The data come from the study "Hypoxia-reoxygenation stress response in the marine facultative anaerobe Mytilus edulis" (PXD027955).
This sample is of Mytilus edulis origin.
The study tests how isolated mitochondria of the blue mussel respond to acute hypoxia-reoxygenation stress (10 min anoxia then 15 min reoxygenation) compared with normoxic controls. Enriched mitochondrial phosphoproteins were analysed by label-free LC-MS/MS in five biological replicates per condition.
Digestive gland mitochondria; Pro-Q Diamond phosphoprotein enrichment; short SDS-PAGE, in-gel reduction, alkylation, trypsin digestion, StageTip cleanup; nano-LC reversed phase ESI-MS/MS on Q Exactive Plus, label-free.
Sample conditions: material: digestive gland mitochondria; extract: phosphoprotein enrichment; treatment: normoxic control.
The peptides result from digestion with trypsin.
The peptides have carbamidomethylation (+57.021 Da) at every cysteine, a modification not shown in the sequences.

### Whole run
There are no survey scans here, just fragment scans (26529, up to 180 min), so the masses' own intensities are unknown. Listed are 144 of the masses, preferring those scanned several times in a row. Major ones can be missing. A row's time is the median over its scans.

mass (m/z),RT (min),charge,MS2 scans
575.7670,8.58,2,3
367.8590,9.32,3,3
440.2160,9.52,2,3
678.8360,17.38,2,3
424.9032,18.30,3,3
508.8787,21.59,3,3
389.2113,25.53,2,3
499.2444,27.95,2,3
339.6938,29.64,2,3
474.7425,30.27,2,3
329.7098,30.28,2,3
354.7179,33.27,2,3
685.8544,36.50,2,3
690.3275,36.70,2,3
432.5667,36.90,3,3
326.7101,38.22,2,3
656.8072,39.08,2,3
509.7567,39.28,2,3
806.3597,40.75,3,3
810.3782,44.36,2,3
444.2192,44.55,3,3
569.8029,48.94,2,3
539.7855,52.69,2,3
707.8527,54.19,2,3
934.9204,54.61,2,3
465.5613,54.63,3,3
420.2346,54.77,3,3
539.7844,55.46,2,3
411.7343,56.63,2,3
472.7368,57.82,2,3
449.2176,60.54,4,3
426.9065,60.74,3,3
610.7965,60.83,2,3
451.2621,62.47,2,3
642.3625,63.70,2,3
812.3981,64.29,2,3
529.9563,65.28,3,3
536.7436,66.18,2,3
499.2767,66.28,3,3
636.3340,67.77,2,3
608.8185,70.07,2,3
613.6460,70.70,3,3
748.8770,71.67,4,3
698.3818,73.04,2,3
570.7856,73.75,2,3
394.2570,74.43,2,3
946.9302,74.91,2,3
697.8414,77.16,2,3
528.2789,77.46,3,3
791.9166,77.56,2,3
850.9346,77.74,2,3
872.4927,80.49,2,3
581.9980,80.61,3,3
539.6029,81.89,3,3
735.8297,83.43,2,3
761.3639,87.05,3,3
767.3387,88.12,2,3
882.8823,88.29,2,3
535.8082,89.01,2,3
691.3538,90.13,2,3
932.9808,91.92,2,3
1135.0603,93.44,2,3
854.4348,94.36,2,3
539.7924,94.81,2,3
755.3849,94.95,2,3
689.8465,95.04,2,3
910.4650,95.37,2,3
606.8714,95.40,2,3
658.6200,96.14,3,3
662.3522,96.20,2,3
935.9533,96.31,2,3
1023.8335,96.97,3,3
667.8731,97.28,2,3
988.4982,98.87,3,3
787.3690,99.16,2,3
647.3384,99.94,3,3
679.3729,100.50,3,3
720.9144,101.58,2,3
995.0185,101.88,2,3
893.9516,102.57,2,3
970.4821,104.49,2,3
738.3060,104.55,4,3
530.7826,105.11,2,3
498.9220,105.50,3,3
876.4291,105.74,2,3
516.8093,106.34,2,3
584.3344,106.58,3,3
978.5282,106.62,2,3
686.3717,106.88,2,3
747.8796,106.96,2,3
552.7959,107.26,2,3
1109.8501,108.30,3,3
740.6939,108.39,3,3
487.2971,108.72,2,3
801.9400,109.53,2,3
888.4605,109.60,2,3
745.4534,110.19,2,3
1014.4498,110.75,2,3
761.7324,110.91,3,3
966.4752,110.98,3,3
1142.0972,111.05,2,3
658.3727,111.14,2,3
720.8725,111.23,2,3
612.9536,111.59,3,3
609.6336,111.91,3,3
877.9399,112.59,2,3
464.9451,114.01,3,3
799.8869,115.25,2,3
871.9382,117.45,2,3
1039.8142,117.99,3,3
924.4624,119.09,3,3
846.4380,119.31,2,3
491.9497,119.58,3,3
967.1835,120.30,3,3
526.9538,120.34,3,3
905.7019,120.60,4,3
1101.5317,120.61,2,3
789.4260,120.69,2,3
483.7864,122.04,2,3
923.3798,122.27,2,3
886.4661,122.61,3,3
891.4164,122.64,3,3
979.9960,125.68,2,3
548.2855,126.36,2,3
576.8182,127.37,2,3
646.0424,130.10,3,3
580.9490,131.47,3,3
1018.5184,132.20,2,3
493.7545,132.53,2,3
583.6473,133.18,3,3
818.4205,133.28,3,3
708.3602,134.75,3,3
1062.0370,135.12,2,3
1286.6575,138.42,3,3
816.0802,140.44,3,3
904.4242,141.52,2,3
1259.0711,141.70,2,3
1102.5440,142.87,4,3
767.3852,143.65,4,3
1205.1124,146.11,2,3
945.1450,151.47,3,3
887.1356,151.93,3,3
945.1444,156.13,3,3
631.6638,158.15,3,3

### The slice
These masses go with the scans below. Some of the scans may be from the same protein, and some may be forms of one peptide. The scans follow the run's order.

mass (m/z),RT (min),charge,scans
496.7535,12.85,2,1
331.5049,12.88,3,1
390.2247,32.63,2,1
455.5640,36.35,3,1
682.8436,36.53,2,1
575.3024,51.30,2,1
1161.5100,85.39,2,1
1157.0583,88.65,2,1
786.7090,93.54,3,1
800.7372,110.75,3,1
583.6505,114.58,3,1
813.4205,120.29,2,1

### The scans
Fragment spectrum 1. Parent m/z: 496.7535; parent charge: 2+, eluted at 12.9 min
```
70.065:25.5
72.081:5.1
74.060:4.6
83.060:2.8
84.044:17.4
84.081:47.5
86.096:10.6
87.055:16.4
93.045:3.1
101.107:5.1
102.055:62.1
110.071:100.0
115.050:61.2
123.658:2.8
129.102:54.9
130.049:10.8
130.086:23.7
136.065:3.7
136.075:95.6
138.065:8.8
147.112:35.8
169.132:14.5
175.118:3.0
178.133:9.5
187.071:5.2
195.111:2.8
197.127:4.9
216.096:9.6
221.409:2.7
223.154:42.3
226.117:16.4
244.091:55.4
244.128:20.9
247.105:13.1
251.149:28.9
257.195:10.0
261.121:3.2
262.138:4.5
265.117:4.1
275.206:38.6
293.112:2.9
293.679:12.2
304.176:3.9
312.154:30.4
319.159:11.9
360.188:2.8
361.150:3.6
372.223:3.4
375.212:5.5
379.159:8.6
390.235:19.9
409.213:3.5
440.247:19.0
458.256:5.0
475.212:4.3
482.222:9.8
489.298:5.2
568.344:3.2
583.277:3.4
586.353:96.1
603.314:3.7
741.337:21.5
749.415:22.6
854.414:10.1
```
Assignments: y1 147.112; y2 275.206; y3 390.235; y4 489.298; y5 586.353; y5++ 293.679; y6 749.415; y6++ 375.212; b2 115.050; b3 244.091; y1-H2O 129.102; y1-NH3 130.086; y2-H2O 257.195; y3-H2O 372.223; y5-H2O 568.344; a2 87.055; a3 216.096; internal-PV-CO 169.132; internal-GE 187.071; internal-PV 197.127; internal-DK 244.128; internal-YP 261.121; internal-EY-CO 265.117; internal-EY 293.112; internal-PVD 312.154; internal-YPV 360.188; internal-PVDK 440.247; Imm-P 70.065; Imm-V 72.081; Imm-E-H2O 84.044; Imm-K-NH3 84.081; Imm-K 101.107; Imm-E 102.055; Imm-Y 136.075
Peptide candidates:
#1 GGEYPVDKK | 0.99
Source protein: Ig-like domain-containing protein (MEDL_46738, A0A8S3TW36)

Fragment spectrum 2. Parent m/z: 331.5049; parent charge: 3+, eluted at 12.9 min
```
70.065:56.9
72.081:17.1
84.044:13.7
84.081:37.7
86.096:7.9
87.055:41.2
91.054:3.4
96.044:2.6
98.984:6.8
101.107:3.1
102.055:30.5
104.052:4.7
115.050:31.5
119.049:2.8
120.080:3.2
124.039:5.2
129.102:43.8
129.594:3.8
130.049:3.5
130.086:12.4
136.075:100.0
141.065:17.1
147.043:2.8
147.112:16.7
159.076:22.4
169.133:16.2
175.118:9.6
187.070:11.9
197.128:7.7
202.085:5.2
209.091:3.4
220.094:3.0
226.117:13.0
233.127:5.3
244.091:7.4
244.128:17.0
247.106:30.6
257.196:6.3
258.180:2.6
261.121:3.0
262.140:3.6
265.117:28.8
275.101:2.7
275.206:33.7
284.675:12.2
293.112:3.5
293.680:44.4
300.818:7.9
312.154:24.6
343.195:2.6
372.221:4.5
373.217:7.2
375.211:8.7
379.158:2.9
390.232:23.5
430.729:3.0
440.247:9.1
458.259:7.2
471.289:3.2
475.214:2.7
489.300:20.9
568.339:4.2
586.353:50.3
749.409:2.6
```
The same neutral mass as scan 1, in a different charge state and at about the same time. Recurring here: scan 1's y1, y2, y3, y4, y5, y5++, y6 and y6++.
Assignments: y1 147.112; y2 275.206; y3 390.232; y4 489.300; y5 586.353; y5++ 293.680; y6 749.409; y6++ 375.211; b2 115.050; b3 244.091; y1-H2O 129.102; y1-NH3 130.086; y2-H2O 257.196; y2-NH3 258.180; y2-NH3++ 129.594; y3-H2O 372.221; y4-H2O 471.289; y5-H2O 568.339; y5-H2O++ 284.675; y7-H2O++ 430.729; a2 87.055; internal-GE-CO 159.076; internal-PV-CO 169.133; internal-GE 187.070; internal-PV 197.128; internal-YP-CO 233.127; internal-DK 244.128; internal-YP 261.121; internal-EY-CO 265.117; internal-EY-H2O 275.101; internal-EY 293.112; internal-PVD 312.154; internal-VDK 343.195; internal-PVDK 440.247; internal-YPVD 475.214; Imm-P 70.065; Imm-V 72.081; Imm-E-H2O 84.044; Imm-K-NH3 84.081; Imm-K 101.107; Imm-E 102.055; Imm-Y 136.075
Peptide candidates:
#1 GGEYPVDKK | 0.99
Source protein: Ig-like domain-containing protein (MEDL_46738, A0A8S3TW36)

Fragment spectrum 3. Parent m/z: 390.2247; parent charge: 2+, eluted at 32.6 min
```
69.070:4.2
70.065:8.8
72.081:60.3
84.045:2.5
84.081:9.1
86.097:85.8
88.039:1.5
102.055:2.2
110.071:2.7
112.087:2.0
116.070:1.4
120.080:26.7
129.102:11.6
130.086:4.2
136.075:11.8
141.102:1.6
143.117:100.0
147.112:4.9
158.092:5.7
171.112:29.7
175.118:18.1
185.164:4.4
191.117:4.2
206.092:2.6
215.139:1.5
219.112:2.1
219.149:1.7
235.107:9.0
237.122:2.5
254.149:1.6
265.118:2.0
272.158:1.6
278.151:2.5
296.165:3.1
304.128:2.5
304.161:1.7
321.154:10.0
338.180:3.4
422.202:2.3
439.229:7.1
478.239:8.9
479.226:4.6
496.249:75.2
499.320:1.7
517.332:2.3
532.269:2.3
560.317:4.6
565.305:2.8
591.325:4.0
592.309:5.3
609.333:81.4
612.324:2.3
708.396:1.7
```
Assignments: y1 175.118; y2 338.180; y3 439.229; y4 496.249; y5 609.333; y6 708.396; b2 171.112; y1-NH3 158.092; y2-NH3 321.154; y3-NH3 422.202; y4-H2O 478.239; y4-NH3 479.226; y5-H2O 591.325; y5-NH3 592.309; y5-H2O++ 296.165; a2 143.117; internal-TY-CO 237.122; internal-IGT-H2O 254.149; internal-TY 265.118; internal-IGT 272.158; Imm-V 72.081; Imm-L/I 86.097; Imm-R-NH3 112.087; Imm-Y 136.075
Peptide candidates:
#1 AVIGTYR | 0.99
Source protein: Ig-like domain-containing protein (MEDL_46738, A0A8S3TW36)

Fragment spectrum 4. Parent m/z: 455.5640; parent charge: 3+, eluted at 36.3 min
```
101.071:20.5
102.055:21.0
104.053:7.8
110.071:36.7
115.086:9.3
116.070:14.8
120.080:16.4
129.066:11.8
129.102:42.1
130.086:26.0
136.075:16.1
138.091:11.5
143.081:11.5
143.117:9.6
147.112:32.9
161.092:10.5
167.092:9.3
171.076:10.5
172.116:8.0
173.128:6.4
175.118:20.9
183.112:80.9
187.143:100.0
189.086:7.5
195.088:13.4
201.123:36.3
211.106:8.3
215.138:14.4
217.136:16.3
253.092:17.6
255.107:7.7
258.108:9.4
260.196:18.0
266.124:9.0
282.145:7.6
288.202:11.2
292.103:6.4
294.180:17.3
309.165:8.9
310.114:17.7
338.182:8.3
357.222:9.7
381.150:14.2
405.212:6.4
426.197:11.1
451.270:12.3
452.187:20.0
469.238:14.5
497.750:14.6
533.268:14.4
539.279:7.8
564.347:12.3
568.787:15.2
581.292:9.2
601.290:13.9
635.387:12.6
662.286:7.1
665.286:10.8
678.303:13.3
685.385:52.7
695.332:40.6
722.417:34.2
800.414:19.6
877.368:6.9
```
Assignments: y1 147.112; y2 260.196; y6 685.385; y7 800.414; y8++ 469.238; y9++ 497.750; y10++ 533.268; y11++ 568.787; y1-H2O 129.102; y1-NH3 130.086; b2-H2O 211.106; b3-H2O 282.145; b7-H2O 662.286; a1 102.055; a2 201.123; internal-AGH 266.124; internal-GHD 310.114; internal-AGHD 381.150; internal-PAQE 426.197; internal-PAQEL 539.279; Imm-Q 101.071; Imm-H 110.071
Peptide candidates:
#1 EVAAGHDPAQELK | 0.99
Source protein: Ig-like domain-containing protein (MEDL_46738, A0A8S3TW36)

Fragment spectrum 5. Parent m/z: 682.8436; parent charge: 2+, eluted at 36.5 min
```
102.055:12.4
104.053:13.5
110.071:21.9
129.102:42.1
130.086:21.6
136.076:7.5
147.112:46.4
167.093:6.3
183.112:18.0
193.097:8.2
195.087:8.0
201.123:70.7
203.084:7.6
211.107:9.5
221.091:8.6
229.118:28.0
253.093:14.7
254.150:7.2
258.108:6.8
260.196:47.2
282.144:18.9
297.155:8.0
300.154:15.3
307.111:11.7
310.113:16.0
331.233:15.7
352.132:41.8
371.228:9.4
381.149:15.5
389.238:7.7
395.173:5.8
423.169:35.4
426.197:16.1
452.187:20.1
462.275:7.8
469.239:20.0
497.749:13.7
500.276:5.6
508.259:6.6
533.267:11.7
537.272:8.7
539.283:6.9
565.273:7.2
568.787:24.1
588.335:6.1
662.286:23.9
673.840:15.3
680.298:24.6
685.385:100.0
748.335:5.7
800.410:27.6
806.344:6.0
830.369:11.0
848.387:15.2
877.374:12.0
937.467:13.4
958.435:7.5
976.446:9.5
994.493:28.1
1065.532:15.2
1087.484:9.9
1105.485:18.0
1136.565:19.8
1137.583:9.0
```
Same neutral mass as scan 4, in a different charge state and at about the same time. Recurring here: that scan's y1, y2, y6, y7, y8++, y9++, y10++ and y11++.
Assignments: y1 147.112; y2 260.196; y3 389.238; y5 588.335; y6 685.385; y7 800.410; y8 937.467; y8++ 469.239; y9 994.493; y9++ 497.749; y10 1065.532; y10++ 533.267; y11 1136.565; y11++ 568.787; b2 229.118; b3 300.154; b6 565.273; b7 680.298; b9 848.387; b10 976.446; b11 1105.485; y1-H2O 129.102; y1-NH3 130.086; y3-H2O 371.228; b2-H2O 211.107; b3-H2O 282.144; b7-H2O 662.286; b9-H2O 830.369; b10-H2O 958.435; b11-H2O 1087.484; a1 102.055; a2 201.123; a6 537.272; precursor-H2O++ 673.840; internal-GH-CO 167.093; internal-GH 195.087; internal-HD 253.093; internal-QE 258.108; internal-PAQ 297.155; internal-GHD 310.113; internal-AGHD 381.149; internal-PAQE 426.197; internal-PAQEL 539.283; Imm-H 110.071
Peptide candidates:
#1 EVAAGHDPAQELK | 0.99
Source protein: Ig-like domain-containing protein (MEDL_46738, A0A8S3TW36)

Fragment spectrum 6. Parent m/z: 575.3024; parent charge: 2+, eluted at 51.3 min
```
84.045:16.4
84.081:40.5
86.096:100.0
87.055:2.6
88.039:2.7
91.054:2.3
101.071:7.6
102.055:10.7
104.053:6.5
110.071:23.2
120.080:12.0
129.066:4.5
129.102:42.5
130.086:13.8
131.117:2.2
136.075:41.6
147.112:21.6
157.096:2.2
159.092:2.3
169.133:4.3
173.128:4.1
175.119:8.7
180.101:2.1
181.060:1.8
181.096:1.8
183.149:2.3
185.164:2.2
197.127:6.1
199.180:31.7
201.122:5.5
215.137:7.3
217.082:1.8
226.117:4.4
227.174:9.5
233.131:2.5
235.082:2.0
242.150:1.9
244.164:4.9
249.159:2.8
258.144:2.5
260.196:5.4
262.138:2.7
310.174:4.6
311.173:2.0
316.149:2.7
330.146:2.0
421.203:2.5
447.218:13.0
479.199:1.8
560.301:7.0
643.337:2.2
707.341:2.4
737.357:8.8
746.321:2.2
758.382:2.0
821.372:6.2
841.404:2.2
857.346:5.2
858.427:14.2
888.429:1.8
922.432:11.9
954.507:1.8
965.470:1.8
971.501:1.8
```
Assignments: y1 147.112; y2 262.138; y4 447.218; y5 560.301; y6 707.341; y7 821.372; y8 922.432; b2 227.174; y1-H2O 129.102; y1-NH3 130.086; y6-CH4SO 643.337; y8-CH4SO 858.427; a2 199.180; Imm-Q-NH3 84.045; Imm-K-NH3 84.081; Imm-L/I 86.096; Imm-N 87.055; Imm-D 88.039; Imm-Q 101.071; Imm-M 104.053
Peptide candidates:
#1 LLTNM[Oxidation]LGQDK picked at isotope +1 | 0.99
Source protein: Uncharacterized protein (MEDL_4328, A0A8S3Q444)

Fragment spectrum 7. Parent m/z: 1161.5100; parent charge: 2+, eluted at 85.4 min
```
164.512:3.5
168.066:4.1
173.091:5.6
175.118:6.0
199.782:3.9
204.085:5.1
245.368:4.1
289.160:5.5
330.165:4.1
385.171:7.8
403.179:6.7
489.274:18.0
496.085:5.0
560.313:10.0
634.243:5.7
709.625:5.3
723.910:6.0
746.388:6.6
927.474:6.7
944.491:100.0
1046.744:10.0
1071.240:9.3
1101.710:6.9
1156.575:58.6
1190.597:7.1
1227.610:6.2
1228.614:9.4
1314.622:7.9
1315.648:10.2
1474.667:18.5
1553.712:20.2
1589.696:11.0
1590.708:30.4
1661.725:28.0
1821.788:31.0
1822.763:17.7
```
Assignments: y1 175.118; y2 289.160; y4 489.274; y5 560.313; y6 746.388; y8 944.491; y10 1156.575; y11 1227.610; y12 1314.622; y13 1474.667; y14 1589.696; b2 173.091; b4 403.179; y8-NH3 927.474; b4-H2O 385.171; internal-TEV 330.165; y11 isotope 1228.614
Peptide candidates:
#1 TATEVCADCSAPDPTWASINR | 0.99
Source protein: ARF GTPase-activating protein GIT1,ARF GTPase-activating protein GIT2 (MEDL_49885, A0A8S3TU56)

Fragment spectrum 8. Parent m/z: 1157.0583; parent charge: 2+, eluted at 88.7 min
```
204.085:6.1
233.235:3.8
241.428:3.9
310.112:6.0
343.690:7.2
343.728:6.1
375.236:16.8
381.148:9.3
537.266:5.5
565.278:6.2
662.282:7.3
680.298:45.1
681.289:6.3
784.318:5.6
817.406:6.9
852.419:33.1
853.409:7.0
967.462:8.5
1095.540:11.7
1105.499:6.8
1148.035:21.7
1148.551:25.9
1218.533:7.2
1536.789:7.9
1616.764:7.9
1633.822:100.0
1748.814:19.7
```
Relative to scan 5, this peptide measures about 948.43 Da heavier. The peaks in common include that scan's b6, b7 and b11. Moved by the same mass: that scan's y1 to 1095.540 (y10 here), y5 to 1536.789 (y14 here), y6 to 1633.822 (y15 here), y7 to 1748.814 (y16 here).
Assignments: y3 375.236; y8 852.419; y9 967.462; y10 1095.540; y14 1536.789; y15 1633.822; y15++ 817.406; y16 1748.814; b6 565.278; b7 680.298; b11 1105.499; y15-NH3 1616.764; b7-H2O 662.282; precursor-H2O++ 1148.035; precursor-NH3++ 1148.551; internal-GHD 310.112
Peptide candidates:
#1 EVAAGHDPAQELKDSGFADLSR | 0.90
Source protein: Ig-like domain-containing protein (MEDL_46738, A0A8S3TW36)

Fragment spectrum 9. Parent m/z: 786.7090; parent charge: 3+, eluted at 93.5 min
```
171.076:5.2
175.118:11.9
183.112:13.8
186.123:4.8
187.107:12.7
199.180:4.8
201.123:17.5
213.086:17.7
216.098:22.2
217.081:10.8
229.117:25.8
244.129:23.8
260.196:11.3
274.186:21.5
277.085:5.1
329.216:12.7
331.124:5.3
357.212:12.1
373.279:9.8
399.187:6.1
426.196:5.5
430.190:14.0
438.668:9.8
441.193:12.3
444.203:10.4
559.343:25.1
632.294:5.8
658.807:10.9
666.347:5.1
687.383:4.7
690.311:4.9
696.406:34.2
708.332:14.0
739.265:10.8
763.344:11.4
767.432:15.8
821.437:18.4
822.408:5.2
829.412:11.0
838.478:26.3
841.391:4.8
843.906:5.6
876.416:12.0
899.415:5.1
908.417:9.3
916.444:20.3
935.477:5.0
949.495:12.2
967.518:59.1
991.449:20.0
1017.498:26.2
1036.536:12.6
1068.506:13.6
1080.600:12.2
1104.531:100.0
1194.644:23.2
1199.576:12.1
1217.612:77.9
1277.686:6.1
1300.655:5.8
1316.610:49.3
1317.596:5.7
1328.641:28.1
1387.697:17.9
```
Assignments: y2 260.196; y3 373.279; y5 559.343; y6 696.406; y7 767.432; y8 838.478; y9 967.518; y10 1080.600; y11 1194.644; y15++ 843.906; y16++ 908.417; b2 229.117; b4 444.203; y8-NH3 821.437; y9-H2O 949.495; y12-CH4SO 1277.686; y16-H2O++ 899.415; b4-H2O 426.196; a2 201.123; internal-DTN 331.124; internal-DTNV 430.190
Peptide candidates:
#1 IDTNVEDTEM[Oxidation]NIEAAHGEILK | 0.99
Source protein: STX5 (MEDL_49718, A0A8S3U0V7)
Probably co-isolated: SVGILSTSYTNLYR [z=2] - y1 175.118; b2 187.107; b3 244.129; b4 357.212; y6 829.412; y7 916.444; y8 1017.498; y9 1104.531; y10 1217.612

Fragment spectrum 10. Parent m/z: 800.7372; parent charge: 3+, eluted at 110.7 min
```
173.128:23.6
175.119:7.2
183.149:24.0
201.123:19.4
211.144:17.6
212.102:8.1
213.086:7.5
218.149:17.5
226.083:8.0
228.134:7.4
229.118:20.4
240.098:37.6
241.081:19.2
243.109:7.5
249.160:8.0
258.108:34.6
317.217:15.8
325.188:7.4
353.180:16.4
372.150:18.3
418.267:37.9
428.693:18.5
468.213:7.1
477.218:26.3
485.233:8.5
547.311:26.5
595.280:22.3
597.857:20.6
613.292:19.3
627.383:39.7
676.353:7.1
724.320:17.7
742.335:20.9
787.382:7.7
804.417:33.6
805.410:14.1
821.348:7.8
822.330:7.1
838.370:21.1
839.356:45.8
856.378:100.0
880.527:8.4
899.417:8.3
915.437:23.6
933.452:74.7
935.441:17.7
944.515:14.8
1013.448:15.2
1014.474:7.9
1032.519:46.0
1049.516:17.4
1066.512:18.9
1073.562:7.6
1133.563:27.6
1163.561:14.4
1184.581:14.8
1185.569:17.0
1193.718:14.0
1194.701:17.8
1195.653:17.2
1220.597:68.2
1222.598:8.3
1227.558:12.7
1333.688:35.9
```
Assignments: y2 218.149; y3 317.217; y4 418.267; y5 547.311; y6 676.353; y7 804.417; y8 933.452; y9 1032.519; y10 1133.563; y11 1220.597; y12 1333.688; b2 258.108; b4 485.233; b5 613.292; b6 742.335; b7 856.378; b9 1066.512; y2-NH3 201.123; y7-NH3 787.382; y8-H2O 915.437; b2-H2O 240.098; b2-NH3 241.081; b3-H2O 353.180; b4-NH3 468.213; b5-H2O 595.280; b6-H2O 724.320; b7-H2O 838.370; b7-NH3 839.356; internal-PL-CO 183.149; internal-PL 211.144; internal-NP 212.102; internal-LN 228.134; internal-VE 229.118; internal-NQ 243.109; internal-NPL 325.188; internal-NQE 372.150
Peptide candidates:
#1 EQLNQENPLLSTVEQEETVAK picked at isotope +1 | 0.99
Source protein: Uncharacterized protein (MEDL_4328, A0A8S3Q444)

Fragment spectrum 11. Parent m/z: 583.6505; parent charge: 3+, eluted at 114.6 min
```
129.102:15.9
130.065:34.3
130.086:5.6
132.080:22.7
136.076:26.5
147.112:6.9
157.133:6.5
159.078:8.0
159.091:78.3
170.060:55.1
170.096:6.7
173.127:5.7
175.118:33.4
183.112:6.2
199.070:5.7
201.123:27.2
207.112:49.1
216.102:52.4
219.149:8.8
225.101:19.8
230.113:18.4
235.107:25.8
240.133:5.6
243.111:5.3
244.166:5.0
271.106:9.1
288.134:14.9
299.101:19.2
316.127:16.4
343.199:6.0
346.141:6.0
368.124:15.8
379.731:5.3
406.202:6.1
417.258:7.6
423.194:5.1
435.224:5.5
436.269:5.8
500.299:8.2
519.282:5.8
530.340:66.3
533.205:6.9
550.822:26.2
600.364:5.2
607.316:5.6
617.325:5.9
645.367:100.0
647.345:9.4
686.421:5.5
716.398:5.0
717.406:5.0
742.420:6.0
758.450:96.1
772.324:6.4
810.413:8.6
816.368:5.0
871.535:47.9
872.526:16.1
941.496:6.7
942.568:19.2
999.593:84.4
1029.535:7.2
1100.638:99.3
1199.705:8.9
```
Assignments: y1 175.118; y3 417.258; y4 530.340; y5 645.367; y6 758.450; y6++ 379.731; y7 871.535; y7++ 436.269; y8 942.568; y9 999.593; y9++ 500.299; y10 1100.638; y10++ 550.822; y11 1199.705; y11++ 600.364; y13++ 717.406; b2 316.127; a2 288.134; internal-TG 159.078; internal-VT-CO 173.127; internal-VT-H2O 183.112; internal-VT 201.123; internal-SF-CO 207.112; internal-TGA 230.113; internal-SF 235.107; internal-TGAL 343.199; internal-SFVT 435.224; Imm-W 159.091
Peptide candidates:
#1 WESFVTGALLDINKR | 0.99
Source protein: Uncharacterized protein (MEDL_4328, A0A8S3Q444)

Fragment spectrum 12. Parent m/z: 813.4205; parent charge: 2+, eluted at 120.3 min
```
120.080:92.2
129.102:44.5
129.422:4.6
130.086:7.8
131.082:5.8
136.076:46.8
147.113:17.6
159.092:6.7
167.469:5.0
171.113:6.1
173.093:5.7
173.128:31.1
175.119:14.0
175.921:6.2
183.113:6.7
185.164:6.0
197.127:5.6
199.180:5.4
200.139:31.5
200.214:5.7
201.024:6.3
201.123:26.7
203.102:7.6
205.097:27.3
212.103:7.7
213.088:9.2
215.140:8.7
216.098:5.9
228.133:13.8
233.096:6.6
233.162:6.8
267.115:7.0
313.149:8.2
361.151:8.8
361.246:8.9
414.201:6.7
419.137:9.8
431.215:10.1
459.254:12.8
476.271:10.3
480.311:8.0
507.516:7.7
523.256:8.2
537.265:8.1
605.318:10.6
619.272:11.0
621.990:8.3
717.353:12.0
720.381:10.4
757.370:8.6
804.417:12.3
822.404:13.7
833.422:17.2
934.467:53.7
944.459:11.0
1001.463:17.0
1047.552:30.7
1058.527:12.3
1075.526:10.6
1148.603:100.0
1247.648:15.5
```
Assignments: y1 147.113; y3 361.246; y4 476.271; y5 605.318; y7 833.422; y8 934.467; y9 1047.552; y10 1148.603; b2 205.097; y1-H2O 129.102; y1-NH3 130.086; b4-H2O 361.151; precursor-H2O++ 804.417; internal-VT-CO 173.128; internal-VT-H2O 183.113; internal-TL-H2O 197.127; internal-VT 201.123; internal-TL 215.140; internal-TLTD 431.215; Imm-F 120.080
Peptide candidates:
#1 FGSSVTLTDIEDTLK | 0.99
Source protein: XDH (MEDL_67192, A0A8S3VPG4)

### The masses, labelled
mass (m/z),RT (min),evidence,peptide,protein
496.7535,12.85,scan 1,GGEYPVDKK,Ig-like domain-containing protein (A0A8S3TW36)
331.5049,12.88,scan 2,GGEYPVDKK,Ig-like domain-containing protein (A0A8S3TW36)
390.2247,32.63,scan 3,AVIGTYR,Ig-like domain-containing protein (A0A8S3TW36)
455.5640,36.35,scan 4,EVAAGHDPAQELK,Ig-like domain-containing protein (A0A8S3TW36)
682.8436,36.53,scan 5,EVAAGHDPAQELK,Ig-like domain-containing protein (A0A8S3TW36)
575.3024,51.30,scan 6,LLTNM[Oxidation]LGQDK picked at isotope +1,Uncharacterized protein (A0A8S3Q444)
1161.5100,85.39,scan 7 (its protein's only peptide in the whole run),TATEVCADCSAPDPTWASINR,"ARF GTPase-activating protein GIT1,ARF GTPase-activating protein GIT2 (A0A8S3TU56) (rests on one peptide)"
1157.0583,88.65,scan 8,EVAAGHDPAQELKDSGFADLSR,Ig-like domain-containing protein (A0A8S3TW36)
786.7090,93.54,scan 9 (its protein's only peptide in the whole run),IDTNVEDTEM[Oxidation]NIEAAHGEILK,STX5 (A0A8S3U0V7) (rests on one peptide)
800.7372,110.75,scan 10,EQLNQENPLLSTVEQEETVAK picked at isotope +1,Uncharacterized protein (A0A8S3Q444)
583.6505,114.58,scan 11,WESFVTGALLDINKR,Uncharacterized protein (A0A8S3Q444)
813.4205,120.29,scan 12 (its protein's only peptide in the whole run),FGSSVTLTDIEDTLK,XDH (A0A8S3VPG4) (rests on one peptide)

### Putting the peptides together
- Scans 1, 2, 3, 4, 5 and 8: 4 peptides of Ig-like domain-containing protein (MEDL_46738, A0A8S3TW36). These scans cover residues 526-532 and 596-626 of its 685 residues.
- Scans 6, 10 and 11: 3 peptides of Uncharacterized protein (MEDL_4328, A0A8S3Q444). These scans cover residues 189-219 and 450-464 of its 612 residues.